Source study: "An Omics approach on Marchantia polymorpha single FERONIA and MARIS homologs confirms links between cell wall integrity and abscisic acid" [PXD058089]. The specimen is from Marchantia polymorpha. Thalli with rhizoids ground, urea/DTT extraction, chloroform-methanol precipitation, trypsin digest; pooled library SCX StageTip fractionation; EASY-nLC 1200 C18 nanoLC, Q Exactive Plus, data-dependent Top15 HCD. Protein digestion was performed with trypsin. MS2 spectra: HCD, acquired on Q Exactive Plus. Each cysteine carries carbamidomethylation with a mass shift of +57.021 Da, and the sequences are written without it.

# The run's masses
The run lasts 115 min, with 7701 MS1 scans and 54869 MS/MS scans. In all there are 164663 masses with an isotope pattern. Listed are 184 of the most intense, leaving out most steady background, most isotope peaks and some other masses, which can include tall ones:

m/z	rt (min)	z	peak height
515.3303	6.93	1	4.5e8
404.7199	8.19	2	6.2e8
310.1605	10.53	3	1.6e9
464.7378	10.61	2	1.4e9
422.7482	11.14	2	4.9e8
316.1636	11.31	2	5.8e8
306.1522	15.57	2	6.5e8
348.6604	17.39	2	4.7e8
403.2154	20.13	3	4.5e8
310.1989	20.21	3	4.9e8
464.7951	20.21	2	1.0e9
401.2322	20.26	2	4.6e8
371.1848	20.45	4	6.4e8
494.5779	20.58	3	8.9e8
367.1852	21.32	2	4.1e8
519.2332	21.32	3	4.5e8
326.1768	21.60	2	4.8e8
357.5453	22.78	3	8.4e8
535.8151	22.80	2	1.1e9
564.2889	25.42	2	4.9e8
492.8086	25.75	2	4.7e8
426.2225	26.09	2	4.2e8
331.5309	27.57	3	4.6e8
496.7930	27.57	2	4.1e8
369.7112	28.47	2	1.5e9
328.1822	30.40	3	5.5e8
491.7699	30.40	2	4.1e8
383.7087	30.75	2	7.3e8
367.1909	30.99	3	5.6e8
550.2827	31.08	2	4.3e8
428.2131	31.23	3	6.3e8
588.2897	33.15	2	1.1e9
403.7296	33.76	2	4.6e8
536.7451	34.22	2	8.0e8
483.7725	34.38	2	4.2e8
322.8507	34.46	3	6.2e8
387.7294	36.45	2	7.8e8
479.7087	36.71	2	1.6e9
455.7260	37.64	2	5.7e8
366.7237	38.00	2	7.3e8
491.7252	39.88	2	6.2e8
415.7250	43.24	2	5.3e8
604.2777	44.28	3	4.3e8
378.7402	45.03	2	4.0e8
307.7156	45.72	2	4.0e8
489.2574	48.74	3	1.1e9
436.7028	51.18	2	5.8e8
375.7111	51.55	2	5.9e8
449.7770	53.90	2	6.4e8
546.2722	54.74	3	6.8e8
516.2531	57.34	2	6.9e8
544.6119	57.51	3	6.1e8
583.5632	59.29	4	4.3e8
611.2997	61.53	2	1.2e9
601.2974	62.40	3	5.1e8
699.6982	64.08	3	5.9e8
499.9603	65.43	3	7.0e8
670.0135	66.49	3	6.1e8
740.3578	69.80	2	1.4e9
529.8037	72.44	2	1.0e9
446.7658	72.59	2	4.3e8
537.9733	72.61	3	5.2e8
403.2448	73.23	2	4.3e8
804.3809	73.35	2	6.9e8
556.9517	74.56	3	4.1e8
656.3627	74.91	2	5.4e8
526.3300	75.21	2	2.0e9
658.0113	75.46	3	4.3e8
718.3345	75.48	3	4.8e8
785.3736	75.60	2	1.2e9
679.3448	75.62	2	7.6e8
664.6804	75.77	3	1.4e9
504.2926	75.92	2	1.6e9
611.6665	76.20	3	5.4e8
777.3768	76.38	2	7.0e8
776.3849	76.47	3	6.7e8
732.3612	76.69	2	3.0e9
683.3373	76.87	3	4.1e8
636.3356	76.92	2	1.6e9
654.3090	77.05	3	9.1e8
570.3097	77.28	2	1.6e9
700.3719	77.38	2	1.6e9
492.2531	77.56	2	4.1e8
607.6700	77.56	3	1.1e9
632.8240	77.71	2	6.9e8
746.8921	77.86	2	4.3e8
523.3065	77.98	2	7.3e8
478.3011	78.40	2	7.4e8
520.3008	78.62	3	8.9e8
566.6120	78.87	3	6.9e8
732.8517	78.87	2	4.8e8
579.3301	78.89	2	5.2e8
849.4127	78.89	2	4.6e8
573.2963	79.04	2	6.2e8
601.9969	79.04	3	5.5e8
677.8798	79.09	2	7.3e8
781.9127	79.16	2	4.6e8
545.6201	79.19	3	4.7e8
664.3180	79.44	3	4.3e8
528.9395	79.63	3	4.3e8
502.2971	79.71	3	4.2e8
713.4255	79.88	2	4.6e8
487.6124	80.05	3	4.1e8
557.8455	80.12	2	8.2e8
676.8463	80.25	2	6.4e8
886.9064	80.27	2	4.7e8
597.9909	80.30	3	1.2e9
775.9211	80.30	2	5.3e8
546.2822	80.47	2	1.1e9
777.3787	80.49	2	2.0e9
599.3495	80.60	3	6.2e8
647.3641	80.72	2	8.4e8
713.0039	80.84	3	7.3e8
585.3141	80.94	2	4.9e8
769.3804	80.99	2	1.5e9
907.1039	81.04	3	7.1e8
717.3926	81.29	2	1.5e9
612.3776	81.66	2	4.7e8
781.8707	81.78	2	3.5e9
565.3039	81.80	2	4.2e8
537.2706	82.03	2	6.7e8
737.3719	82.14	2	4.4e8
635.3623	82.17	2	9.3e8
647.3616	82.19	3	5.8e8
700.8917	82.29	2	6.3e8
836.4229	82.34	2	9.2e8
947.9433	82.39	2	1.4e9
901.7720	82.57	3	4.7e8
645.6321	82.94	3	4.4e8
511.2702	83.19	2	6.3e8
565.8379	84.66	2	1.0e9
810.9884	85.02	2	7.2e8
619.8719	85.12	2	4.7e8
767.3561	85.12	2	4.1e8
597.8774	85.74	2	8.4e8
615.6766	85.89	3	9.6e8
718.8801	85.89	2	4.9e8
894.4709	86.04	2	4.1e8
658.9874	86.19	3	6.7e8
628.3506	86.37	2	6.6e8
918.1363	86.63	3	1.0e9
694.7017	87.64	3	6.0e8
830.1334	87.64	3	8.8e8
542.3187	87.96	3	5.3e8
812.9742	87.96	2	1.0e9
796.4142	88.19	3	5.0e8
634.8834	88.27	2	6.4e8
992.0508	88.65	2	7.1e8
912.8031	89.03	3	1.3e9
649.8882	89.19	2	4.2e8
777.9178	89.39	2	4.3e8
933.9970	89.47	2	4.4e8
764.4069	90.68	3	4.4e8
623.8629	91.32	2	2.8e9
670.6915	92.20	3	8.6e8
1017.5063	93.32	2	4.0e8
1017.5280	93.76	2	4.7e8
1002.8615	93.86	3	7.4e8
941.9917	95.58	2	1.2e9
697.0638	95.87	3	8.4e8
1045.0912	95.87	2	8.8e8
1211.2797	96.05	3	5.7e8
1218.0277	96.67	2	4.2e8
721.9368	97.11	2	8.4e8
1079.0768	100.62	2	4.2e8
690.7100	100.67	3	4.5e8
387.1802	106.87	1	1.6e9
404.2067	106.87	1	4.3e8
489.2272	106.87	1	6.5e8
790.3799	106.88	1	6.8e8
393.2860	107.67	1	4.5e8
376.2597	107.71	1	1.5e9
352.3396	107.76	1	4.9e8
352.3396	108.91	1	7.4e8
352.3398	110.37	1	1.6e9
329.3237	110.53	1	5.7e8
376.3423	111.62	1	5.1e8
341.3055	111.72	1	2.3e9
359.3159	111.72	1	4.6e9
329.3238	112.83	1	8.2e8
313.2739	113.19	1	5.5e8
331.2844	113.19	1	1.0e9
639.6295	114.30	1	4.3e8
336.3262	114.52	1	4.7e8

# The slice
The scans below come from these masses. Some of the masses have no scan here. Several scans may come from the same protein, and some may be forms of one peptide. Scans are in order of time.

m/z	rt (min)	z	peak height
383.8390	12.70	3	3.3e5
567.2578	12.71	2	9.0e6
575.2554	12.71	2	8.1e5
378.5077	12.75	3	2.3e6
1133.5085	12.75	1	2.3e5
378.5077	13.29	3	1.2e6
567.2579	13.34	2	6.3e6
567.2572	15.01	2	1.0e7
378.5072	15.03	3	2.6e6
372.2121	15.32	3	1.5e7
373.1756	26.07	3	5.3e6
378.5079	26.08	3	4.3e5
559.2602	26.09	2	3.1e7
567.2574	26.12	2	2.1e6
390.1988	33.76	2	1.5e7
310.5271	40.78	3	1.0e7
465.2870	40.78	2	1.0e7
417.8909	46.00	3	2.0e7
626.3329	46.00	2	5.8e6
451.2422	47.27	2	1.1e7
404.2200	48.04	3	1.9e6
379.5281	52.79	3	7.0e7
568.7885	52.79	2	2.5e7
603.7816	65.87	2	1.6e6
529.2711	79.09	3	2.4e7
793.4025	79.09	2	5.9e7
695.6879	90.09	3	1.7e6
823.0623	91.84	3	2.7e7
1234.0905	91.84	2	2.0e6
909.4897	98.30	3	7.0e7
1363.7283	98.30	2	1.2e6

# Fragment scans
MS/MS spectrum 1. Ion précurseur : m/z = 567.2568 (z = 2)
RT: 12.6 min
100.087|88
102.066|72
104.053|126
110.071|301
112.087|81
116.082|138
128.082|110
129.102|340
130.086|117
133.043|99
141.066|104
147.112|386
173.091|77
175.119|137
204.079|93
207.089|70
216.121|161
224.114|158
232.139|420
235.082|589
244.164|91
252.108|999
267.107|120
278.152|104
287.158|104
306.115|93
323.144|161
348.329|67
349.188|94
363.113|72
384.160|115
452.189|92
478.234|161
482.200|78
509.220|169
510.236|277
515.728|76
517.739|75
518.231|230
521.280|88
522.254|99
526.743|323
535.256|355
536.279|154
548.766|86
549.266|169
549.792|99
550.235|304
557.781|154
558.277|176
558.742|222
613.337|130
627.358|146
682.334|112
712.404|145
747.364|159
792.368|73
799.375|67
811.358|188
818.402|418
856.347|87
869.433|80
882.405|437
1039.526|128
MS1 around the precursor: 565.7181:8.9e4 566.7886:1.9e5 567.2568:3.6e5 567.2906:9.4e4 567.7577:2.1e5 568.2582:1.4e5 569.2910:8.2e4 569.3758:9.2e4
Top candidate: NHAEVSM(ox)AMK
Probability: 99%
Source protein: oligopeptidase A (MARPO_0137s0031, A0A2R6W735)
Assignments: 252.108 = b2; 235.082 = b2-NH3; 882.405 = y8; 818.402 = y8-CH4SO; 147.112 = y1; 535.256 = prec-CH4SO^2; 129.102 = y1-H2O; 110.071 = immonium H; 510.236 = y9^2; 558.742 = prec-NH3^2; 811.358 = y7; 478.234 = y9-CH4SO^2; 323.144 = b3; 747.364 = y7-CH4SO; 224.114 = a2; 104.053 = immonium M; 130.086 = y1-NH3; 384.160 = b7-H2O^2; 682.334 = y6; 278.152 = y2; 349.188 = y3; 306.115 = b3-NH3; 452.189 = b4; 856.347 = b8

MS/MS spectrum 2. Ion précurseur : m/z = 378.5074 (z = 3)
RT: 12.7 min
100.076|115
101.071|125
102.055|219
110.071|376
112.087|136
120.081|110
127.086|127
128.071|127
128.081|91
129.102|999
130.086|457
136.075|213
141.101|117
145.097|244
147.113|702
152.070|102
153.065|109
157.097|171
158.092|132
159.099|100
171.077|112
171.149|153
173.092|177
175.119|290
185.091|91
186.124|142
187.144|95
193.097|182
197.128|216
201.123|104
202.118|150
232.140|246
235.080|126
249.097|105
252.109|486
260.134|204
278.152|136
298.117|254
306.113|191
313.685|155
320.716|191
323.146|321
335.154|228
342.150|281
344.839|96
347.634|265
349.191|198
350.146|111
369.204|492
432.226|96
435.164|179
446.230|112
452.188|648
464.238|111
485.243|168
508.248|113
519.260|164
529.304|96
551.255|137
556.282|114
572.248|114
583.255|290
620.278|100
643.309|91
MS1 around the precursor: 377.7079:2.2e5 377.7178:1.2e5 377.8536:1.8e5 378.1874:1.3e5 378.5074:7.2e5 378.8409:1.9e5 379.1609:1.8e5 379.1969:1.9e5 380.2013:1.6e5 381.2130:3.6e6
Same neutral mass as scan 1, at another charge and at about the same time. Shared peaks include scan 1's b2, b3, b4, y1, y2 and y3.
Top candidate: NHAEVSM(ox)AMK
Probability: 98%
Source protein: oligopeptidase A (MARPO_0137s0031, A0A2R6W735)
Assignments: 129.102 = y1-H2O; 147.113 = y1; 452.188 = b4; 252.109 = b2; 130.086 = y1-NH3; 110.071 = immonium H; 323.146 = b3; 583.255 = y5; 102.055 = immonium E; 349.191 = y3; 306.113 = int SM(ox)A; 435.164 = b4-NH3; 519.260 = y5-CH4SO; 551.255 = b5; 278.152 = y2; 235.080 = b2-NH3; 620.278 = b6-H2O; 432.226 = y4-CH4SO

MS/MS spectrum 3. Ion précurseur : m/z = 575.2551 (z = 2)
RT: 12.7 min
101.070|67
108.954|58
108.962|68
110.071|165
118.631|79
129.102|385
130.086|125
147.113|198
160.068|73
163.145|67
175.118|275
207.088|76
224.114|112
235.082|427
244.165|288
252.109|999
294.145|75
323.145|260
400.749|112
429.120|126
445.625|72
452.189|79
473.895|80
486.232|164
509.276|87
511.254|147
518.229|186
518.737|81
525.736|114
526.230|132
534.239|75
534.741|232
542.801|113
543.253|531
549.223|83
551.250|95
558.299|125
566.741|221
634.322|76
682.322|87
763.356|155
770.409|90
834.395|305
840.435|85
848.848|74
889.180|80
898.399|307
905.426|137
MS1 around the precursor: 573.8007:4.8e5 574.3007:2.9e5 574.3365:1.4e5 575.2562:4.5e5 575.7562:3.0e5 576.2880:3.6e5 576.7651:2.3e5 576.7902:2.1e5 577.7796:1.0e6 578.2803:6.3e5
Against scan 2, this peptide measures about 16.00 Da heavier. Recurring here: that scan's b2, b3, b4, b5 and y1. Shifted by that mass: scan 2's y2 to 294.145.
Top candidate: NHAEVSM(ox)AM(ox)K
Probability: 99%
Source protein: oligopeptidase A (MARPO_0137s0031, A0A2R6W735)
Assignments: 252.109 = b2; 543.253 = prec-CH4SO^2; 235.082 = b2-NH3; 129.102 = y1-H2O; 898.399 = y8; 834.395 = y8-CH4SO; 323.145 = b3; 566.741 = prec-NH3^2; 147.113 = y1; 518.229 = y9^2; 110.071 = immonium H; 486.232 = y9-CH4SO^2; 130.086 = y1-NH3; 224.114 = a2; 551.250 = b5; 452.189 = b4; 634.322 = y6-CH4SO; 294.145 = y2; 534.239 = b5-NH3

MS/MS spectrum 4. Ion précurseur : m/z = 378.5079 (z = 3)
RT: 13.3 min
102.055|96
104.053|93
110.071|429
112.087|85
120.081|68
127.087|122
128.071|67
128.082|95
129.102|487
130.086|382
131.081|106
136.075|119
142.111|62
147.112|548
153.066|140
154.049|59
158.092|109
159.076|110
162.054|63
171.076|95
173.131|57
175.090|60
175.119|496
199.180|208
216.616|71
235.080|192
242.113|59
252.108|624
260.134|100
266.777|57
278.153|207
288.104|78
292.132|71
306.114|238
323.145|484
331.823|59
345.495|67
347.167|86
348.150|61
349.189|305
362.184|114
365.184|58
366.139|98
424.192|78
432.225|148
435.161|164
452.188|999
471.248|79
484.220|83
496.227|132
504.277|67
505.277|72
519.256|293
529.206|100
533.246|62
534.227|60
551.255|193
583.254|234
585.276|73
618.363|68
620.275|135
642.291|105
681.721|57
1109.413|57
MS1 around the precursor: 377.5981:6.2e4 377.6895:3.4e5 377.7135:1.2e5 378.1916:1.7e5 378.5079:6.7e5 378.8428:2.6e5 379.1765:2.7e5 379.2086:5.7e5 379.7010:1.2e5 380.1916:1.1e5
Same precursor as scan 2. Shared peaks include that scan's b2, b3, b4, b5, y1, y2, y3 and y5.
Top candidate: NHAEVSM(ox)AMK
Probability: 98%
Source protein: oligopeptidase A (MARPO_0137s0031, A0A2R6W735)
Assignments: 452.188 = b4; 252.108 = b2; 147.112 = y1; 129.102 = y1-H2O; 323.145 = b3; 110.071 = immonium H; 130.086 = y1-NH3; 349.189 = y3; 519.256 = y5-CH4SO; 306.114 = int SM(ox)A; 583.254 = y5; 278.153 = y2; 551.255 = b5; 235.080 = b2-NH3; 435.161 = b4-NH3; 432.225 = y4-CH4SO; 620.275 = b6-H2O; 496.227 = y4; 260.134 = y5-CH4SO^2; 102.055 = immonium E; 104.053 = immonium M; 424.192 = a4; 292.132 = y5^2; 533.246 = b5-H2O; 534.227 = b5-NH3

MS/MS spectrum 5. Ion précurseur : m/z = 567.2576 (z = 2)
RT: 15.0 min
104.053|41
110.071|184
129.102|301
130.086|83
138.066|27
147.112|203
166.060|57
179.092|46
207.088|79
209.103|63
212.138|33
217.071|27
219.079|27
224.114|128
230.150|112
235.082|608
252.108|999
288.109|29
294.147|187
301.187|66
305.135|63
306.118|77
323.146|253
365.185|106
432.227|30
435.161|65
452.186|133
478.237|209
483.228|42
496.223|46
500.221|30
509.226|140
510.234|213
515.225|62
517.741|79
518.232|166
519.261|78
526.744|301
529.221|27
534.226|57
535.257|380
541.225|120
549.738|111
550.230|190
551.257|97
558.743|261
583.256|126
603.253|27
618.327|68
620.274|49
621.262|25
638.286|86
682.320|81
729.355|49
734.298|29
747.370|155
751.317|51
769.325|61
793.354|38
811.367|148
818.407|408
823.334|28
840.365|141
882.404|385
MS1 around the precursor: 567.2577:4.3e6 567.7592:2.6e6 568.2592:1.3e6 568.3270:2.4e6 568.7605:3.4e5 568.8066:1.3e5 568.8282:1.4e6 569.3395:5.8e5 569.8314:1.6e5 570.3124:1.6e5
The same neutral mass as scan 2, in a different charge state, but 2 min later. A modification may sit on another residue here, which would move the fragments between the two sites. The peaks in common include that scan's b2, b3, b4, b5, y1 and y5.
Top candidate: NHAEVSMAM(ox)K
Probability: 99%
Source protein: oligopeptidase A (MARPO_0137s0031, A0A2R6W735)
Assignments: 252.108 = b2; 235.082 = b2-NH3; 818.407 = y8-CH4SO; 882.404 = y8; 535.257 = prec-CH4SO^2; 129.102 = y1-H2O; 558.743 = prec-NH3^2; 323.146 = b3; 510.234 = y9^2; 478.237 = y9-CH4SO^2; 147.112 = y1; 294.147 = y2; 110.071 = immonium H; 747.370 = y7-CH4SO; 811.367 = y7; 840.365 = b8; 452.186 = b4; 224.114 = a2; 583.256 = y5; 230.150 = y2-CH4SO; 365.185 = y3; 551.257 = b5; 638.286 = b6; 130.086 = y1-NH3; 682.320 = y6; 519.261 = y5-CH4SO; 306.118 = b3-NH3; 618.327 = y6-CH4SO; 301.187 = y3-CH4SO; 435.161 = b4-NH3; 305.135 = b3-H2O; 209.103 = int HA; 769.325 = b7; 534.226 = b5-NH3; 751.317 = b7-H2O; 620.274 = b6-H2O; 496.223 = y4; 104.053 = immonium M; 793.354 = y7-H2O; 432.227 = y4-CH4SO; 823.334 = b8-NH3; 219.079 = int SM; 621.262 = b6-NH3

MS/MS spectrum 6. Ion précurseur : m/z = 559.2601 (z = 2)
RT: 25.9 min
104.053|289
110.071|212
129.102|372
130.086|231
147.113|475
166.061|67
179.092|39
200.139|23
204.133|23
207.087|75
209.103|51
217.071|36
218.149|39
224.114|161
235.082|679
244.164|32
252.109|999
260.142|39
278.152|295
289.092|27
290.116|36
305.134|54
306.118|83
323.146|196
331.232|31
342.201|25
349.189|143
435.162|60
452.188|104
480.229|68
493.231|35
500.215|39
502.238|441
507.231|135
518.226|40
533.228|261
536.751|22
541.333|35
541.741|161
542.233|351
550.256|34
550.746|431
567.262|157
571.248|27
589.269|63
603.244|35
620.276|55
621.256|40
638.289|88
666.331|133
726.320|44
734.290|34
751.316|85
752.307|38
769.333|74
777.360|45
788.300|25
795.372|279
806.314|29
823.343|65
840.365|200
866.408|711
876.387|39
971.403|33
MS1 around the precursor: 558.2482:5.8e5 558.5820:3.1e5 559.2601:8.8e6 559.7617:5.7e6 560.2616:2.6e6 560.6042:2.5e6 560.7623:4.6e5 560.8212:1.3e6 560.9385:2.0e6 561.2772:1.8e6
Against scan 1, this peptide measures about 15.99 Da lighter. Shared peaks include that scan's b2, b3, b4, y1, y2 and y3. Shifted by that mass, divided by the ion's charge: scan 1's b8 to 840.365, y6 to 666.331, y7 to 795.372, y8 to 866.408, y9^2 to 502.238.
Top candidate: NHAEVSMAMK
Probability: 99%
Source protein: oligopeptidase A (MARPO_0137s0031, A0A2R6W735)
Assignments: 252.109 = b2; 866.408 = y8; 235.082 = b2-NH3; 147.113 = y1; 502.238 = y9^2; 550.746 = prec-NH3^2; 129.102 = y1-H2O; 278.152 = y2; 104.053 = immonium M; 795.372 = y7; 130.086 = y1-NH3; 110.071 = immonium H; 840.365 = b8; 323.146 = b3; 224.114 = a2; 567.262 = y5; 349.189 = y3; 666.331 = y6; 452.188 = b4; 638.289 = b6; 751.316 = b7-H2O; 306.118 = b3-NH3; 769.333 = b7; 480.229 = y4; 823.343 = b8-NH3; 435.162 = b4-NH3; 620.276 = b6-H2O; 305.134 = b3-H2O; 209.103 = int HA; 777.360 = y7-H2O; 621.256 = b6-NH3; 260.142 = y2-H2O; 752.307 = b7-NH3; 290.116 = int SMA; 493.231 = y9-H2O^2; 550.256 = prec-H2O^2; 971.403 = b9

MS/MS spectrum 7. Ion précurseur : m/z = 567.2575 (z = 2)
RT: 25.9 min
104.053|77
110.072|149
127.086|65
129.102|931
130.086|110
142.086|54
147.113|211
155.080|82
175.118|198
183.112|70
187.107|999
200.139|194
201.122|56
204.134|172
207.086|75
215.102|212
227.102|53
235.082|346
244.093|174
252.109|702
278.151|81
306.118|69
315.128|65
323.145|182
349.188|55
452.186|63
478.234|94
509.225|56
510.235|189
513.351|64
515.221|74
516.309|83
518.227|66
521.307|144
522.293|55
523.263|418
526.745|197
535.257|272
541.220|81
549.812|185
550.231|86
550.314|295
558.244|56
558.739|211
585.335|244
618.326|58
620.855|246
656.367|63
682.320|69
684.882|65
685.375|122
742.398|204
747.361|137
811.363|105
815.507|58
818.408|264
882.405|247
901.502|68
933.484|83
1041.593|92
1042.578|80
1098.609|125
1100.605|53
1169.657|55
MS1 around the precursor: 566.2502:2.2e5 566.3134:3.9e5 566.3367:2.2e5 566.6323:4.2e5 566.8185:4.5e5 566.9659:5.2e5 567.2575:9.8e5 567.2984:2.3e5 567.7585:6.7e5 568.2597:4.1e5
The same neutral mass as scan 2, in a different charge state, but 13 min later. The peaks in common include that scan's b2, b3, b4, y1, y2 and y3.
Top candidate: NHAEVSM(ox)AMK
Probability: 98%
Source protein: oligopeptidase A (MARPO_0137s0031, A0A2R6W735)
Assignments: 129.102 = y1-H2O; 252.109 = b2; 235.082 = b2-NH3; 535.257 = prec-CH4SO^2; 818.408 = y8-CH4SO; 882.405 = y8; 147.113 = y1; 558.739 = prec-NH3^2; 510.235 = y9^2; 323.145 = b3; 110.072 = immonium H; 747.361 = y7-CH4SO; 130.086 = y1-NH3; 811.363 = y7; 478.234 = y9-CH4SO^2; 278.151 = y2; 104.053 = immonium M; 306.118 = b3-NH3; 682.320 = y6; 452.186 = b4; 618.326 = y6-CH4SO; 558.244 = prec-H2O^2; 349.188 = y3
Further peaks fit a co-eluting peptide: DVDGAAAGPESSKPIKR, charge 3, m/z 566.63; its peaks: 175.118 = y1; 215.102 = b2; 513.351 = y4; 815.507 = y7; 1041.593 = y9; 1169.657 = y11

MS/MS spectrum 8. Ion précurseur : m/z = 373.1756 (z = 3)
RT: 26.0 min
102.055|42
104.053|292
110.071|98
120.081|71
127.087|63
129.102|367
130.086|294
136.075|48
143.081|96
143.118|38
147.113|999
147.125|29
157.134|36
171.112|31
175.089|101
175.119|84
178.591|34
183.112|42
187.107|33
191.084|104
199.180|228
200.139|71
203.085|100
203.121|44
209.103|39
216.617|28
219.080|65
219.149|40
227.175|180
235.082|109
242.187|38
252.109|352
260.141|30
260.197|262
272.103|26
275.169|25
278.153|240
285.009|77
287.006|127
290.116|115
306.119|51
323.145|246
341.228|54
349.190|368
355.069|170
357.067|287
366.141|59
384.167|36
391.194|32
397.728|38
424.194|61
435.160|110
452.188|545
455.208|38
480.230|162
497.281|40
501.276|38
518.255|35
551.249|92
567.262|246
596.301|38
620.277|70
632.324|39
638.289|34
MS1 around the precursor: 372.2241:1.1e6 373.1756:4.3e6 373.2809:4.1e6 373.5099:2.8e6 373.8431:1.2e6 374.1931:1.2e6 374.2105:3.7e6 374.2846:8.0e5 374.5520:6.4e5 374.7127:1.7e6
The same neutral mass as scan 6, in a different charge state and at about the same time. Shared peaks include that scan's b3, b4, b6, y1, y2, y3, y4 and y5.
Top candidate: NHAEVSMAMK
Probability: 99%
Source protein: oligopeptidase A (MARPO_0137s0031, A0A2R6W735)
Assignments: 147.113 = y1; 452.188 = b4; 349.190 = y3; 129.102 = y1-H2O; 252.109 = b2; 130.086 = y1-NH3; 104.053 = immonium M; 323.145 = b3; 567.262 = y5; 278.153 = y2; 480.230 = y4; 290.116 = int SMA; 435.160 = b4-NH3; 235.082 = b2-NH3; 191.084 = int SM-CO; 175.089 = int MA-CO; 203.085 = int MA; 110.071 = immonium H; 620.277 = b6-H2O; 219.080 = int SM; 424.194 = a4; 306.119 = b3-NH3; 102.055 = immonium E; 209.103 = int HA; 638.289 = b6; 187.107 = int VS; 260.141 = y2-H2O; 272.103 = int SMA-H2O

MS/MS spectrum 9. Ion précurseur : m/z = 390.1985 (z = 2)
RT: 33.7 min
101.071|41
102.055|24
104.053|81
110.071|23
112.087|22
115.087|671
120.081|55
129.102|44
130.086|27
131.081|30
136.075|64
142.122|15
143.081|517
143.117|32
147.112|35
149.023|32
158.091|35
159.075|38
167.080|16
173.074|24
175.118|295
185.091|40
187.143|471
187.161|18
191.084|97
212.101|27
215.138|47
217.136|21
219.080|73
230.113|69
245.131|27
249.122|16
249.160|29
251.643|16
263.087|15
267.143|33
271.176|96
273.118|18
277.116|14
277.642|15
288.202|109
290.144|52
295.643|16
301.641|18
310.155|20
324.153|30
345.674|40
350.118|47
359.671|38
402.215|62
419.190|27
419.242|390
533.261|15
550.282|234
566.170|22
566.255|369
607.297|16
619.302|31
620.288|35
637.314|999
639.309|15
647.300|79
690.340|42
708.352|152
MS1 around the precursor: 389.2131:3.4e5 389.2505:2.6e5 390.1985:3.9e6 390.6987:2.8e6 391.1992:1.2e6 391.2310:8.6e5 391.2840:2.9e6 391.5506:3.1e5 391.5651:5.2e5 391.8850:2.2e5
Top candidate: AASMMLR
Probability: 99%
Source protein: oligopeptidase A (MARPO_0137s0031, A0A2R6W735)
Assignments: 637.314 = y5; 115.087 = a2; 143.081 = b2; 419.242 = y3; 175.118 = y1; 550.282 = y4; 708.352 = y6; 288.202 = y2; 191.084 = int SM-CO; 271.176 = y2-NH3; 104.053 = immonium M; 219.080 = int SM; 230.113 = b3; 402.215 = y3-NH3; 350.118 = int SMM; 690.340 = y6-H2O; 345.674 = y6-H2O^2; 159.075 = int AS; 620.288 = y5-NH3; 158.091 = y1-NH3; 619.302 = y5-H2O; 131.081 = int AS-CO; 212.101 = b3-H2O; 245.131 = int ML; 112.087 = immonium R-NH3; 217.136 = int ML-CO; 310.155 = y5-H2O^2; 263.087 = int MM; 533.261 = y4-NH3

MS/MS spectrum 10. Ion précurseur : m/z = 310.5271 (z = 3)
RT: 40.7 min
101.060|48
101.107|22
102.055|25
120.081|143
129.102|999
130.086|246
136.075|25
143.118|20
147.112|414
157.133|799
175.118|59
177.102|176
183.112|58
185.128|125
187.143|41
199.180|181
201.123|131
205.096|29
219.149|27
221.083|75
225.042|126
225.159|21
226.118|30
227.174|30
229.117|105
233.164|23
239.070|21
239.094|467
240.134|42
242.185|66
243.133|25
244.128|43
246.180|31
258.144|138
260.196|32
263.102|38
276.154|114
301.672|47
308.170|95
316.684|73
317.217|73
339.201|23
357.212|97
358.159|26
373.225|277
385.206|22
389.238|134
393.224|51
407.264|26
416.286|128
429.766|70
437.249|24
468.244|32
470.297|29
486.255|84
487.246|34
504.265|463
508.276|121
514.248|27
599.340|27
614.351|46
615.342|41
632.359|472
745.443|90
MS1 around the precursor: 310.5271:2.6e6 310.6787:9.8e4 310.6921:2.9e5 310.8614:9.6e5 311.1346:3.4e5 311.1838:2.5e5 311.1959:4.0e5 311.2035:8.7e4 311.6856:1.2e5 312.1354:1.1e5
Top candidate: ALLKDLEK
Probability: 99%
Source protein: oligopeptidase A (MARPO_0137s0031, A0A2R6W735)
Assignments: 129.102 = y1-H2O; 157.133 = a2; 632.359 = y5; 504.265 = y4; 147.112 = y1; 373.225 = y6^2; 130.086 = y1-NH3; 199.180 = int LL-CO; 258.144 = y2-H2O; 389.238 = y3; 201.123 = int DL-CO; 185.128 = b2; 276.154 = y2; 229.117 = int DL; 357.212 = int LKD; 308.170 = y5-NH3^2; 745.443 = y6; 486.255 = y4-H2O; 316.684 = y5^2; 429.766 = y7^2; 242.185 = int LK; 614.351 = y5-H2O; 244.128 = int KD; 227.174 = int LL; 470.297 = int LLKD; 358.159 = int DLE; 102.055 = immonium E; 243.133 = int LE; 101.107 = immonium K

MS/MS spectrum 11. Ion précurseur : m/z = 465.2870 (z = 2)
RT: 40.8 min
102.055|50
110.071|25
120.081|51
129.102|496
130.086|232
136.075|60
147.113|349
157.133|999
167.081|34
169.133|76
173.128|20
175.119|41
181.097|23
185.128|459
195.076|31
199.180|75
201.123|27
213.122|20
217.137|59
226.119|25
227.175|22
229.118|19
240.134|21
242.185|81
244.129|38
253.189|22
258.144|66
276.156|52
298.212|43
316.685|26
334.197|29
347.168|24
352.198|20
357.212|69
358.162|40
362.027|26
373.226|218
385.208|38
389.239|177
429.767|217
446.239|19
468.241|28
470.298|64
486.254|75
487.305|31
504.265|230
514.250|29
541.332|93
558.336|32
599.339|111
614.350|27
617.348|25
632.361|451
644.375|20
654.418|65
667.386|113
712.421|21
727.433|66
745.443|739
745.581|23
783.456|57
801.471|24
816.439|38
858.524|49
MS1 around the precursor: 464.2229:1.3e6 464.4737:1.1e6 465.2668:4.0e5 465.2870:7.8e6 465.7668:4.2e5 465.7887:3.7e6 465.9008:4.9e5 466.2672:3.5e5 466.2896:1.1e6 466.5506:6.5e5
The same neutral mass as scan 10, in a different charge state and at about the same time. Recurring here: that scan's y2, y3, y4, y5, y5^2, y6, y6^2 and y7^2.
Top candidate: ALLKDLEK
Probability: 99%
Source protein: oligopeptidase A (MARPO_0137s0031, A0A2R6W735)
Assignments: 157.133 = a2; 745.443 = y6; 129.102 = y1-H2O; 185.128 = b2; 632.361 = y5; 147.113 = y1; 130.086 = y1-NH3; 504.265 = y4; 373.226 = y6^2; 429.767 = y7^2; 389.239 = y3; 541.332 = b5; 242.185 = int LK; 486.254 = y4-H2O; 199.180 = int LL-CO; 357.212 = int LKD; 258.144 = y2-H2O; 727.433 = y6-H2O; 654.418 = b6; 470.298 = int LLKD; 783.456 = b7; 276.156 = y2; 102.055 = immonium E; 858.524 = y7; 298.212 = b3; 358.162 = int DLE; 244.129 = int KD; 201.123 = int DL-CO; 614.350 = y5-H2O; 316.685 = y5^2; 227.175 = int LL; 229.118 = int DL

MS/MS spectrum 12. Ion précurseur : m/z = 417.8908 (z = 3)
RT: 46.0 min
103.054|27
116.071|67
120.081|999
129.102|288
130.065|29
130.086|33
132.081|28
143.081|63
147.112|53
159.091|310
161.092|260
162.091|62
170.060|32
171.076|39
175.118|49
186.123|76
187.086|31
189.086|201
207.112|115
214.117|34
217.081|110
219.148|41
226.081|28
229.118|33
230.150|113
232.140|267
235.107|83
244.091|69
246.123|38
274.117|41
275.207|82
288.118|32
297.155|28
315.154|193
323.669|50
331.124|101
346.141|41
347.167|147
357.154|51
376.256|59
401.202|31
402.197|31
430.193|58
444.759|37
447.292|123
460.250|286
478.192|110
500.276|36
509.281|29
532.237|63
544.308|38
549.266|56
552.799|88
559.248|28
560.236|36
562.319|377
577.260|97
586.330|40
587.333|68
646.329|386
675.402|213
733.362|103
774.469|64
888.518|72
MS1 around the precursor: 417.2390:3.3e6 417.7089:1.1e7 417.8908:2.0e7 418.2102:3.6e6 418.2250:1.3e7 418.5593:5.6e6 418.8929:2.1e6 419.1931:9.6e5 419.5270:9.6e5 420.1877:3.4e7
Top candidate: FSENVLDATKK
Probability: 99%
Source protein: oligopeptidase A (MARPO_0137s0031, A0A2R6W735)
Assignments: 120.081 = immonium F; 562.319 = y5; 129.102 = y1-H2O; 675.402 = y6; 447.292 = y4; 207.112 = a2; 230.150 = int TK; 478.192 = b4; 217.081 = int SE; 331.124 = int SEN; 577.260 = b5; 552.799 = y10^2; 235.107 = b2; 275.207 = y2; 186.123 = int NV-CO; 888.518 = y8; 244.091 = int EN; 774.469 = y7; 376.256 = y3; 430.193 = int SENV; 549.266 = a5; 147.112 = y1; 346.141 = b3-H2O; 544.308 = y5-H2O; 444.759 = y8^2; 560.236 = b5-NH3; 500.276 = y9-H2O^2; 214.117 = int NV; 130.086 = y1-NH3; 229.118 = int LD; 288.118 = int DAT; 401.202 = int LDAT; 509.281 = y9^2; 559.248 = b5-H2O; 226.081 = int EN-H2O
Further peaks fit a co-eluting peptide: TSWLDGR, charge 2, m/z 417.71; its peaks: 175.118 = y1; 189.086 = b2; 232.140 = y2; 347.167 = y3; 460.250 = y4; 646.329 = y5; 733.362 = y6

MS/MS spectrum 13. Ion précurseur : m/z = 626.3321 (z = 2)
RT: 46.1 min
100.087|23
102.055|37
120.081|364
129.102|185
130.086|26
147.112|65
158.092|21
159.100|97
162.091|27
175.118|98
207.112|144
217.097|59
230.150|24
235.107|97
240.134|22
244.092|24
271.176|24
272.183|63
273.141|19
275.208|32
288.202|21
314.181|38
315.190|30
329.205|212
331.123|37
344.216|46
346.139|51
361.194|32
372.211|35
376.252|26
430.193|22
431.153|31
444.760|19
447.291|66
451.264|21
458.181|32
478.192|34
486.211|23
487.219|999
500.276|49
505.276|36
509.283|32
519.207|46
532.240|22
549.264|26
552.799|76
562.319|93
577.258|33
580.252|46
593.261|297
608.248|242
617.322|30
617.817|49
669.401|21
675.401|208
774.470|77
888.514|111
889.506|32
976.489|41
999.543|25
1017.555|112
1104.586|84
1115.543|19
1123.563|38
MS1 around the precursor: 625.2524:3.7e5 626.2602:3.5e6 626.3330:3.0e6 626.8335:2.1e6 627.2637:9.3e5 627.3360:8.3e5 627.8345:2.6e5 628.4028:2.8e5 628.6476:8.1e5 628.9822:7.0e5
The same neutral mass as scan 12, at another charge and at about the same time. Recurring here: that scan's y4, y5, y6, y7, y8, y8^2, y9^2 and y10^2.
Top candidate: FSENVLDATKK
Probability: 99%
Source protein: oligopeptidase A (MARPO_0137s0031, A0A2R6W735)
Assignments: 120.081 = immonium F; 675.401 = y6; 129.102 = y1-H2O; 207.112 = a2; 1017.555 = y9; 888.514 = y8; 235.107 = b2; 562.319 = y5; 1104.586 = y10; 774.470 = y7; 552.799 = y10^2; 447.291 = y4; 147.112 = y1; 217.097 = b2-H2O; 346.139 = b3-H2O; 617.817 = prec-NH3^2; 500.276 = y9-H2O^2; 331.123 = int SEN; 102.055 = immonium E; 478.192 = b4; 577.258 = b5; 509.283 = y9^2; 275.208 = y2; 617.322 = prec-H2O^2; 376.252 = y3; 549.264 = a5; 130.086 = y1-NH3; 999.543 = y9-H2O; 244.092 = int EN; 230.150 = int TK; 430.193 = int SENV; 444.760 = y8^2

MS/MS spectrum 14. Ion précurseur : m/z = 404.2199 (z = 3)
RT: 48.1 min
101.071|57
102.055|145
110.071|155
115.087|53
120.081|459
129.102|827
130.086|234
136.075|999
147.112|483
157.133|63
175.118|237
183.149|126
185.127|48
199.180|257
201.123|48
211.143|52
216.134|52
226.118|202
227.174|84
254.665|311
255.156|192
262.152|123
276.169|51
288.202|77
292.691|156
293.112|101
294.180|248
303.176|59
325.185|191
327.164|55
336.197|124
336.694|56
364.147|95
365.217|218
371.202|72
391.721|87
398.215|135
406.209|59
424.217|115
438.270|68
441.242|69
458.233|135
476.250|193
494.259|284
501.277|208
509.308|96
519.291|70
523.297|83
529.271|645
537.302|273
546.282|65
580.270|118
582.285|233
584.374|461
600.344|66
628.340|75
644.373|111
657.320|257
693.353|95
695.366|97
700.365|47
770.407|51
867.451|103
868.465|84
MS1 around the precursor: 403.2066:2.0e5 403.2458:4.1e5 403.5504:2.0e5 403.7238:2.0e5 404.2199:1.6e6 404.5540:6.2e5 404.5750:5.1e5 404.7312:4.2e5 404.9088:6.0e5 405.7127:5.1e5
Top candidate: QSKPIYEAFK
Probability: 99%
Source protein: oligopeptidase A (MARPO_0137s0031, A0A2R6W735)
Assignments: 136.075 = immonium Y; 129.102 = y1-H2O; 147.112 = y1; 120.081 = immonium F; 494.259 = y4; 537.302 = b5-NH3; 657.320 = y5; 294.180 = y2; 130.086 = y1-NH3; 365.217 = y3; 476.250 = y4-H2O; 102.055 = immonium E; 398.215 = prec-H2O^3; 424.217 = b4-NH3; 867.451 = y7; 364.147 = int YEA; 441.242 = b4; 101.071 = a1; 327.164 = b3-NH3; 770.407 = y6; 276.169 = y2-H2O; 700.365 = b6-NH3

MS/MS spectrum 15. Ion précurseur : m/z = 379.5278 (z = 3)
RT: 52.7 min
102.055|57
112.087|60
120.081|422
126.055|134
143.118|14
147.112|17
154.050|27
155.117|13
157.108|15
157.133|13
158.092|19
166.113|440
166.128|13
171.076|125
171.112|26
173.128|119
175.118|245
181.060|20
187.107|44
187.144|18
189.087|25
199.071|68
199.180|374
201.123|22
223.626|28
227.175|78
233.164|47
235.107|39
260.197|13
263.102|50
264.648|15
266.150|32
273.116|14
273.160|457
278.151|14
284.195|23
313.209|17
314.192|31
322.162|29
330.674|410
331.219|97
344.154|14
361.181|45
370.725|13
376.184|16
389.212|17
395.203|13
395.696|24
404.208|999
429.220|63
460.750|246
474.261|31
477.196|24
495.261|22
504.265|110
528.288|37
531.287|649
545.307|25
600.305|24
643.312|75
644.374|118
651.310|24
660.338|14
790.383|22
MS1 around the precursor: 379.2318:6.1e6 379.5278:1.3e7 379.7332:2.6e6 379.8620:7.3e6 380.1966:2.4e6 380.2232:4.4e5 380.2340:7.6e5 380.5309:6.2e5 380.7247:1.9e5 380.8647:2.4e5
Top candidate: ESLFDVDRR
Probability: 99%
Source protein: oligopeptidase A (MARPO_0137s0031, A0A2R6W735)
Assignments: 404.208 = y6^2; 273.160 = y4^2; 166.113 = y2^2; 120.081 = immonium F; 330.674 = y5^2; 460.750 = y7^2; 175.118 = y1; 173.128 = int SL-CO; 504.265 = y8^2; 331.219 = y2; 643.312 = y5-NH3; 199.071 = b2-H2O; 429.220 = y3-NH3; 112.087 = immonium R-NH3; 102.055 = a1; 263.102 = int FD; 235.107 = int FD-CO; 528.288 = y4-NH3; 314.192 = y2-NH3; 322.162 = y5-NH3^2; 223.626 = y3^2; 189.087 = a2; 477.196 = int FDVD; 395.696 = y6-NH3^2; 790.383 = y6-NH3; 201.123 = int SL; 495.261 = y8-H2O^2; 158.092 = y1-NH3; 313.209 = y2-H2O; 376.184 = int LFD; 157.108 = y1-H2O; 264.648 = y4-NH3^2; 660.338 = y5; 395.203 = y6-H2O^2
Further peaks fit a co-eluting peptide: LLGLADR, charge 2, m/z 379.23; its peaks: 227.175 = b2; 284.195 = b3; 361.181 = y3; 531.287 = y5; 644.374 = y6

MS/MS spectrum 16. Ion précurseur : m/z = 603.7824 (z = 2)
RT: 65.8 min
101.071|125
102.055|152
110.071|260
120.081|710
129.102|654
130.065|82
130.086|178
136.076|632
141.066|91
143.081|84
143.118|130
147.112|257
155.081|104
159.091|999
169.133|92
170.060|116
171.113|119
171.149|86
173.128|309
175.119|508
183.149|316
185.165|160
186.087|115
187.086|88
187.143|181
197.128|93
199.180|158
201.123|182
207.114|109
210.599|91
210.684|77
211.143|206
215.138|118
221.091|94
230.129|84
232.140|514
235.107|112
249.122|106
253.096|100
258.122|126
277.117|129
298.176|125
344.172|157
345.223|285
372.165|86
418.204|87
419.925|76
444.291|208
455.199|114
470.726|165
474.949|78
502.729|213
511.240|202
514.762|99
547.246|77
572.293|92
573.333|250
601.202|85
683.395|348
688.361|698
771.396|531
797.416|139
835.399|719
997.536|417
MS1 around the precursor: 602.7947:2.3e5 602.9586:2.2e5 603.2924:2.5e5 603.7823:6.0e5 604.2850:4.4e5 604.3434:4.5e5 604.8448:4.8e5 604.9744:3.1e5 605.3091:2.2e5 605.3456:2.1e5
Top candidate: GGAWM(ox)DEVLGR
Probability: 99%
Source protein: oligopeptidase A (MARPO_0137s0031, A0A2R6W735)
Assignments: 159.091 = immonium W; 835.399 = y7; 688.361 = y6; 771.396 = y7-CH4SO; 232.140 = y2; 175.119 = y1; 345.223 = y3; 573.333 = y5; 502.729 = y8-NH3^2; 444.291 = y4; 511.240 = y8^2; 344.172 = a4; 102.055 = immonium E; 186.087 = b3; 418.204 = y7^2; 372.165 = b4

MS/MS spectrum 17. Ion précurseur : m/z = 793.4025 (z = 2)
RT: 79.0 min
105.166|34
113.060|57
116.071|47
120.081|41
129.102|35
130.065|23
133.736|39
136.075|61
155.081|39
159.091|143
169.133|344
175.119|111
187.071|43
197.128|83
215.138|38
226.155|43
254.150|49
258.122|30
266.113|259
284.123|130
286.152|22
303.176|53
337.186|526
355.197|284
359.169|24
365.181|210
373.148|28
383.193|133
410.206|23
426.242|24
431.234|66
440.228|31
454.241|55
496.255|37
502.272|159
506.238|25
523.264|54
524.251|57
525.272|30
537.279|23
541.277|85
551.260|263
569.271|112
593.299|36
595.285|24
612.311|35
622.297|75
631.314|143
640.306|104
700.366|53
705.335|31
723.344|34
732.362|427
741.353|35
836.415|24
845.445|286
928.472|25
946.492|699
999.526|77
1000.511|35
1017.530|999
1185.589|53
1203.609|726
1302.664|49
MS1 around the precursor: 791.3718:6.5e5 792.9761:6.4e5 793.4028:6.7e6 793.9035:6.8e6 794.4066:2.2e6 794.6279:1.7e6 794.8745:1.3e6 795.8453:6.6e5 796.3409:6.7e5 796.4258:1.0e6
Top candidate: EGPVWATLTEAQQR
Probability: 99%
Source protein: oligopeptidase A (MARPO_0137s0031, A0A2R6W735)
Assignments: 1017.530 = y9; 1203.609 = y10; 946.492 = y8; 732.362 = y6; 169.133 = int PV-CO; 845.445 = y7; 355.197 = a4; 551.260 = b5-H2O; 266.113 = b3-H2O; 365.181 = b4-H2O; 502.272 = y4; 631.314 = y5; 159.091 = immonium W; 383.193 = b4; 284.123 = b3; 569.271 = b5; 175.119 = y1; 640.306 = b6; 541.277 = a5; 197.128 = int PV; 999.526 = y9-H2O; 622.297 = b6-H2O; 431.234 = y3; 454.241 = int PVWA; 1185.589 = y10-H2O; 700.366 = y12^2; 303.176 = y2; 254.150 = int GPV; 187.071 = b2; 155.081 = int GP; 215.138 = int TL; 593.299 = y10-H2O^2; 612.311 = a6; 741.353 = b7; 1000.511 = y9-NH3; 723.344 = b7-H2O; 440.228 = int GPVW; 258.122 = int WA; 359.169 = int WAT; 286.152 = y2-NH3

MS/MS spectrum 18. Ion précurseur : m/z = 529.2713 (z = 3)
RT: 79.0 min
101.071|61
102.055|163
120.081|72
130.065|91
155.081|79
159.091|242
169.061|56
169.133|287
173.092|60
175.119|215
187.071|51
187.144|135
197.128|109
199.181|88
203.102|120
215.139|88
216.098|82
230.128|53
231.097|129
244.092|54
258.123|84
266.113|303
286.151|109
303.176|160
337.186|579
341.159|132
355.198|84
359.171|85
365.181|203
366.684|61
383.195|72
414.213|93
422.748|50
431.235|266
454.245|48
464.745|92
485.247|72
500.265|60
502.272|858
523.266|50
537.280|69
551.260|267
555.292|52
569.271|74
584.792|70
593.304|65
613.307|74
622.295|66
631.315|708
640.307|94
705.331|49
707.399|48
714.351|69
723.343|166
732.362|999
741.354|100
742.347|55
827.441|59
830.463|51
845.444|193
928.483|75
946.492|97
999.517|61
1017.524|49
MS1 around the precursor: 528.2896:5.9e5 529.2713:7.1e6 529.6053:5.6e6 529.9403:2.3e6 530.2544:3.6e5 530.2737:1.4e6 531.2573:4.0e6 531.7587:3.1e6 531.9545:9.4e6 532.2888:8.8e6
Same neutral mass as scan 17, in a different charge state and at about the same time. Recurring here: that scan's y2, y3, y4, y5, y6, y7, y8 and y9.
Top candidate: EGPVWATLTEAQQR
Probability: 99%
Source protein: oligopeptidase A (MARPO_0137s0031, A0A2R6W735)
Assignments: 732.362 = y6; 502.272 = y4; 631.315 = y5; 266.113 = b3-H2O; 169.133 = int PV-CO; 551.260 = b5-H2O; 431.235 = y3; 159.091 = immonium W; 175.119 = y1; 365.181 = b4-H2O; 845.444 = y7; 723.343 = b7-H2O; 102.055 = a1; 303.176 = y2; 187.144 = int TL-CO; 341.159 = int WAT-H2O; 231.097 = int TE; 203.102 = int TE-CO; 286.151 = y2-NH3; 197.128 = int PV; 741.354 = b7; 946.492 = y8; 640.307 = b6; 464.745 = y8-H2O^2; 215.139 = int TL; 359.171 = int WAT; 258.123 = int WA; 355.198 = a4; 155.081 = int GP; 928.483 = y8-H2O; 613.307 = y5-H2O; 569.271 = b5; 485.247 = y4-NH3; 383.195 = b4; 714.351 = y6-H2O; 622.295 = b6-H2O; 593.304 = y10-H2O^2; 366.684 = y6^2; 101.071 = immonium Q; 999.517 = y9-H2O; 173.092 = int AT; 500.265 = y9-H2O^2; 827.441 = y7-H2O; 169.061 = b2-H2O; 230.128 = int WA-CO; 555.292 = int PVWAT; 187.071 = b2; 523.266 = prec-H2O^3; 1017.524 = y9; 454.245 = int PVWA

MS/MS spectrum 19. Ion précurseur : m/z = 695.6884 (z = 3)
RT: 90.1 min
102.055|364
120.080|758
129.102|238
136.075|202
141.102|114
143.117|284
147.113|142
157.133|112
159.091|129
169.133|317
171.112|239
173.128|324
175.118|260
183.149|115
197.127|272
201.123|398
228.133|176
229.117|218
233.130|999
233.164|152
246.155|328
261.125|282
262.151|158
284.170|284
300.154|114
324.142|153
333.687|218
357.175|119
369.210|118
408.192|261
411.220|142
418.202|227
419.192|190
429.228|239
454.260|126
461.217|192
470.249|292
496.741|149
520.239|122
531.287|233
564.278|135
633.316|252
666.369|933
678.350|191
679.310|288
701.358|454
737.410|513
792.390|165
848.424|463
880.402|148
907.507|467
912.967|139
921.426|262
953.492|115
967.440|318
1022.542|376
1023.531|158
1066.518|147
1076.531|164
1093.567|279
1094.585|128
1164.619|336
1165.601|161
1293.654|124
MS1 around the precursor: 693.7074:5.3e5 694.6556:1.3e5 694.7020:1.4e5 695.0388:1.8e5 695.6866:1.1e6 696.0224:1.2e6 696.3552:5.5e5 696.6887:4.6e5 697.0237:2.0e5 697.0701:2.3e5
Top candidate: M(ox)LFGVDIEAADGLAPVWHK
Probability: 99%
Source protein: oligopeptidase A (MARPO_0137s0031, A0A2R6W735)
Assignments: 233.130 = a2; 666.369 = y5; 120.080 = immonium F; 737.410 = y6; 907.507 = y8; 201.123 = int DI-CO; 1022.542 = y9; 102.055 = immonium E; 1164.619 = y11; 470.249 = y3; 679.310 = b6; 143.117 = int GL-CO; 284.170 = y2; 261.125 = b2; 1093.567 = y10; 197.127 = b2-CH4SO; 921.426 = b8; 408.192 = b3; 171.112 = int GL; 129.102 = y1-H2O; 333.687 = y5^2; 229.117 = int DI; 419.192 = int FGVD; 792.390 = b7; 324.142 = int WH; 147.113 = y1; 912.967 = y17^2; 564.278 = b5; 159.091 = immonium W; 454.260 = y8^2; 1293.654 = y12; 357.175 = int ADGL; 369.210 = y6^2

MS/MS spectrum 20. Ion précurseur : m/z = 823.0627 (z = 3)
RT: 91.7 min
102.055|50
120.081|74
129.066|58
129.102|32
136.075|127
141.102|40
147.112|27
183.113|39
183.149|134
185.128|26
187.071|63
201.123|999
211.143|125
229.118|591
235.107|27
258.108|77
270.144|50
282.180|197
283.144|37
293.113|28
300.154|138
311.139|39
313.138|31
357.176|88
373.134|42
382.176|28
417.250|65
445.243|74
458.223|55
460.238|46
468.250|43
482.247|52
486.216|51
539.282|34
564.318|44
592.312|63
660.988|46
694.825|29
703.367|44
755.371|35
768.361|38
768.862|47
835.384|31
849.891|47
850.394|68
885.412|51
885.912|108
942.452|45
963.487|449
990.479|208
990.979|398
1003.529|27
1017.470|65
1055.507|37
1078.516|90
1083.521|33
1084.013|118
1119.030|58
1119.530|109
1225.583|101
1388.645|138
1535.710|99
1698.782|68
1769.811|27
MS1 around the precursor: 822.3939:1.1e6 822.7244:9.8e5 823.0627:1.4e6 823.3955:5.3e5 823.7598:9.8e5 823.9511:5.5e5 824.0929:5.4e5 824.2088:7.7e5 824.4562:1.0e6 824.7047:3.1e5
Top candidate: DLAGEPLAYFYFDPYSRPSEK at M+2
Probability: 99%
Source protein: oligopeptidase A (MARPO_0137s0031, A0A2R6W735)
Assignments: 201.123 = a2; 229.118 = b2; 963.487 = y8; 990.979 = y16^2 iso1; 990.479 = y16^2; 282.180 = int PLA; 1388.645 = y11; 300.154 = b3; 183.149 = int PL-CO; 136.075 = immonium Y; 211.143 = int PL; 1119.530 = y19^2 iso1; 885.912 = y14^2 iso1; 1225.583 = y10; 1535.710 = y12; 1078.516 = y9; 357.176 = b4; 258.108 = int AGE; 445.243 = int PLAY; 120.081 = immonium F; 1698.782 = y13; 850.394 = y13^2 iso1; 187.071 = int GE; 592.312 = int PLAYF; 1119.030 = y19^2; 129.066 = int AG; 458.223 = a5; 482.247 = y8^2; 486.216 = b5; 885.412 = y14^2; 102.055 = immonium E; 849.891 = y13^2; 768.862 = y12^2 iso1; 460.238 = y4; 703.367 = y6; 311.139 = int YF; 768.361 = y12^2; 283.144 = int YF-CO; 755.371 = int PLAYFY; 129.102 = y1-H2O; 694.825 = y11^2; 382.176 = int AYF; 235.107 = int AY; 1769.811 = y14; 147.112 = y1; 185.128 = int LA

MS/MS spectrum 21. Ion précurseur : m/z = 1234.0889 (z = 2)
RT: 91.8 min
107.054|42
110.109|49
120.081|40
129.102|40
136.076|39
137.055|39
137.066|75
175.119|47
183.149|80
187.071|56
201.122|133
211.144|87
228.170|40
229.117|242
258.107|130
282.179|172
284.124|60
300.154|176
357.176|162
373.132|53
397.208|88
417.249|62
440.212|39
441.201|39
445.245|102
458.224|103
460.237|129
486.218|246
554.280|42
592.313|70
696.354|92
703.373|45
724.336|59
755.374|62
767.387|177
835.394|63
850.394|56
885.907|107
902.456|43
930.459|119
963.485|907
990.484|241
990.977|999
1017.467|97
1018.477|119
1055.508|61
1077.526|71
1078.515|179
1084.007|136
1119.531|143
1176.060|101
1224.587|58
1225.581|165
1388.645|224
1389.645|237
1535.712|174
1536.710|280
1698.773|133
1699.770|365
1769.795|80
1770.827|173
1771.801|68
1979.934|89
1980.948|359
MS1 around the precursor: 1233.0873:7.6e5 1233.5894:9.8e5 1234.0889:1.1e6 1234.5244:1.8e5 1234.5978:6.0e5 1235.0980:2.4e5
Top candidate: DLAGEPLAYFYFDPYSRPSEK at M+2
Probability: 99%
Source protein: oligopeptidase A (MARPO_0137s0031, A0A2R6W735)
Assignments: 990.977 = y16^2 iso1; 963.485 = y8; 1699.770 = y13 iso1; 1980.948 = y16 iso1; 1536.710 = y12 iso1; 486.218 = b5; 229.117 = b2; 990.484 = y16^2; 1389.645 = y11 iso1; 1388.645 = y11; 1078.515 = y9; 767.387 = b8; 300.154 = b3; 1535.712 = y12; 282.179 = int PLA; 1225.581 = y10; 357.176 = b4; 1698.773 = y13; 201.122 = a2; 258.107 = int AGE; 460.237 = y4; 930.459 = b9; 458.224 = a5; 445.245 = int PLAY; 696.354 = b7; 1979.934 = y16; 397.208 = int GEPL; 211.144 = int PL; 183.149 = int PL-CO; 1769.795 = y14; 1077.526 = b10; 592.313 = int PLAYF; 755.374 = int PLAYFY; 284.124 = int GEP; 187.071 = int GE; 703.373 = y6; 902.456 = a9; 120.081 = immonium F; 129.102 = y1-H2O; 136.076 = immonium Y

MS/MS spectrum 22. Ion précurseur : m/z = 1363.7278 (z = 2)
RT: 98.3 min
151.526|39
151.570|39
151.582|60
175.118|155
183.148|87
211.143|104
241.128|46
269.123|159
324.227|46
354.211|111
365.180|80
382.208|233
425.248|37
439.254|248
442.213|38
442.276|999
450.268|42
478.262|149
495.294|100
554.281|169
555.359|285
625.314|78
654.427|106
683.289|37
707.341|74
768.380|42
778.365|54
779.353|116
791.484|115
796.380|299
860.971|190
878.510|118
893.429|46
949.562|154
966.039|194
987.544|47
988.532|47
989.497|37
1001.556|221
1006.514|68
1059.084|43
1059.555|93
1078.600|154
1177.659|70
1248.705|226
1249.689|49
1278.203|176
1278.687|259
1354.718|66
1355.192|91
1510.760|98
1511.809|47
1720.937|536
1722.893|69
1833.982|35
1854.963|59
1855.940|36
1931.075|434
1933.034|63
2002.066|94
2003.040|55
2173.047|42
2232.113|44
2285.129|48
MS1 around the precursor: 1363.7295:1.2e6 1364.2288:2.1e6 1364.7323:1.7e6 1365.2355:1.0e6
Top candidate: GNPLLDDAPLPLFDAVEASHVIPGIR
Probability: 99%
Source protein: oligopeptidase A (MARPO_0137s0031, A0A2R6W735)
Assignments: 442.276 = y4; 1720.937 = y16; 1931.075 = y18; 796.380 = b8; 555.359 = y5; 439.254 = int PLLD; 382.208 = b4; 1248.705 = y12; 1001.556 = y19^2; 966.039 = y18^2; 860.971 = y16^2; 1278.203 = y24^2; 554.281 = int PLLDD; 269.123 = b3; 175.118 = y1; 949.562 = y9; 1078.600 = y10; 478.262 = b5-NH3; 878.510 = y8; 779.353 = b8-NH3; 791.484 = y7; 354.211 = a4; 654.427 = y6; 211.143 = int PL; 495.294 = b5; 1355.192 = prec-NH3^2; 183.148 = int PL-CO; 365.180 = b4-NH3; 625.314 = int PLLDDA; 707.341 = b7-H2O; 1177.659 = y11; 1006.514 = b10; 1354.718 = prec-H2O^2; 778.365 = b8-H2O; 893.429 = b9; 324.227 = int PLL; 241.128 = a3; 1059.084 = y20^2; 989.497 = b10-NH3; 425.248 = y4-NH3

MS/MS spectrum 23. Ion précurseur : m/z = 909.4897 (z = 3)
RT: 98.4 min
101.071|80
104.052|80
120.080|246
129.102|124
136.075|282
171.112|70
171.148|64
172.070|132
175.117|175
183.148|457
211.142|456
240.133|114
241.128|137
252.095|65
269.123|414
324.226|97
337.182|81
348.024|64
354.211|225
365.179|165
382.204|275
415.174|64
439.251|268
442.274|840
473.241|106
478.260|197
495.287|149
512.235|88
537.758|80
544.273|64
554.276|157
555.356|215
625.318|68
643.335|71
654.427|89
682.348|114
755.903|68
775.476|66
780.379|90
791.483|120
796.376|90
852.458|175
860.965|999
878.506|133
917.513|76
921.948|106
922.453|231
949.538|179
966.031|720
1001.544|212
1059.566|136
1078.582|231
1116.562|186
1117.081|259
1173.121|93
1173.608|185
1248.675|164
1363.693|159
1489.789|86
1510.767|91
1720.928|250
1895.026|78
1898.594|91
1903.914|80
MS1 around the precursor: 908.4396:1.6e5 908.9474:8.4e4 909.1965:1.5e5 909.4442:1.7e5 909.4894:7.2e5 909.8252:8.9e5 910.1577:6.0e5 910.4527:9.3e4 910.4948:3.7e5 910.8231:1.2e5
The same neutral mass as scan 22, at another charge and at about the same time. The peaks in common include that scan's y6, y7, y8, y10, y16, y16^2, y18^2 and y19^2.
Top candidate: GNPLLDDAPLPLFDAVEASHVIPGIR
Probability: 99%
Source protein: oligopeptidase A (MARPO_0137s0031, A0A2R6W735)
Assignments: 860.965 = y16^2; 442.274 = y4; 966.031 = y18^2; 183.148 = int PL-CO; 211.142 = int PL; 269.123 = b3; 382.204 = b4; 439.251 = int PLLD; 1720.928 = y16; 120.080 = immonium F; 1078.582 = y10; 354.211 = a4; 555.356 = y5; 1001.544 = y19^2; 478.260 = b5-NH3; 1116.562 = y21^2; 949.538 = y9; 175.117 = y1; 852.458 = y16-NH3^2; 365.179 = b4-NH3; 554.276 = int PLLDD; 495.287 = b5; 241.128 = a3; 878.506 = y8; 172.070 = b2; 791.483 = y7; 324.226 = int PLL; 1173.121 = y22^2; 1510.767 = y14; 796.376 = b8; 654.427 = y6; 917.513 = y17^2; 171.112 = int AV; 625.318 = int PLLDDA; 755.903 = y14^2; 252.095 = b3-NH3; 544.273 = int PLFDA

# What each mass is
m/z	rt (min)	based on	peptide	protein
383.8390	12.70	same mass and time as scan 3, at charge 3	NHAEVSM(ox)AM(ox)K	oligopeptidase A (A0A2R6W735)
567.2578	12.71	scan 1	NHAEVSM(ox)AMK	oligopeptidase A (A0A2R6W735)
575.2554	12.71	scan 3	NHAEVSM(ox)AM(ox)K	oligopeptidase A (A0A2R6W735)
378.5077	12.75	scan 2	NHAEVSM(ox)AMK	oligopeptidase A (A0A2R6W735)
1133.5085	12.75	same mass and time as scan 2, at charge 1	NHAEVSM(ox)AMK	oligopeptidase A (A0A2R6W735)
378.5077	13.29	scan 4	NHAEVSM(ox)AMK	oligopeptidase A (A0A2R6W735)
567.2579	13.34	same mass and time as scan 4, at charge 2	NHAEVSM(ox)AMK	oligopeptidase A (A0A2R6W735)
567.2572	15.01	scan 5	NHAEVSMAM(ox)K	oligopeptidase A (A0A2R6W735)
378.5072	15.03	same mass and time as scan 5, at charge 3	NHAEVSMAM(ox)K	oligopeptidase A (A0A2R6W735)
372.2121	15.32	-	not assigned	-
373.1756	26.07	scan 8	NHAEVSMAMK	oligopeptidase A (A0A2R6W735)
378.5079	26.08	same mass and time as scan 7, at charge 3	NHAEVSM(ox)AMK	oligopeptidase A (A0A2R6W735)
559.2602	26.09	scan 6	NHAEVSMAMK	oligopeptidase A (A0A2R6W735)
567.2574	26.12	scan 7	NHAEVSM(ox)AMK	oligopeptidase A (A0A2R6W735)
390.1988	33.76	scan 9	AASMMLR	oligopeptidase A (A0A2R6W735)
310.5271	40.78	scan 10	ALLKDLEK	oligopeptidase A (A0A2R6W735)
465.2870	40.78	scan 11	ALLKDLEK	oligopeptidase A (A0A2R6W735)
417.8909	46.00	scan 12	FSENVLDATKK	oligopeptidase A (A0A2R6W735)
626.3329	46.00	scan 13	FSENVLDATKK	oligopeptidase A (A0A2R6W735)
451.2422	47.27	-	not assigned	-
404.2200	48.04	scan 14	QSKPIYEAFK	oligopeptidase A (A0A2R6W735)
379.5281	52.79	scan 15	ESLFDVDRR	oligopeptidase A (A0A2R6W735)
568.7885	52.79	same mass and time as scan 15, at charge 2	ESLFDVDRR	oligopeptidase A (A0A2R6W735)
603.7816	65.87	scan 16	GGAWM(ox)DEVLGR	oligopeptidase A (A0A2R6W735)
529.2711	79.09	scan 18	EGPVWATLTEAQQR	oligopeptidase A (A0A2R6W735)
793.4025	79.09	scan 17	EGPVWATLTEAQQR	oligopeptidase A (A0A2R6W735)
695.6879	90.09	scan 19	M(ox)LFGVDIEAADGLAPVWHK	oligopeptidase A (A0A2R6W735)
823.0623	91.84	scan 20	DLAGEPLAYFYFDPYSRPSEK at M+2	oligopeptidase A (A0A2R6W735)
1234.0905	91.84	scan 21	DLAGEPLAYFYFDPYSRPSEK at M+2	oligopeptidase A (A0A2R6W735)
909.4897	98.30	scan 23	GNPLLDDAPLPLFDAVEASHVIPGIR	oligopeptidase A (A0A2R6W735)
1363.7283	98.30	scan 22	GNPLLDDAPLPLFDAVEASHVIPGIR	oligopeptidase A (A0A2R6W735)

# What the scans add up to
- Scans 1, 2, 3, 4, 5, 6, 7, 8, 9, 10, 11, 12, 13, 14, 15, 16, 17, 18, 19, 20, 21, 22 and 23: 11 peptides of oligopeptidase A (MARPO_0137s0031, A0A2R6W735). These scans cover residues 139-172, 238-247, 251-264, 302-312, 415-424, 511-529, 538-558, 560-570, 688-694 and 715-723 of its 832 residues.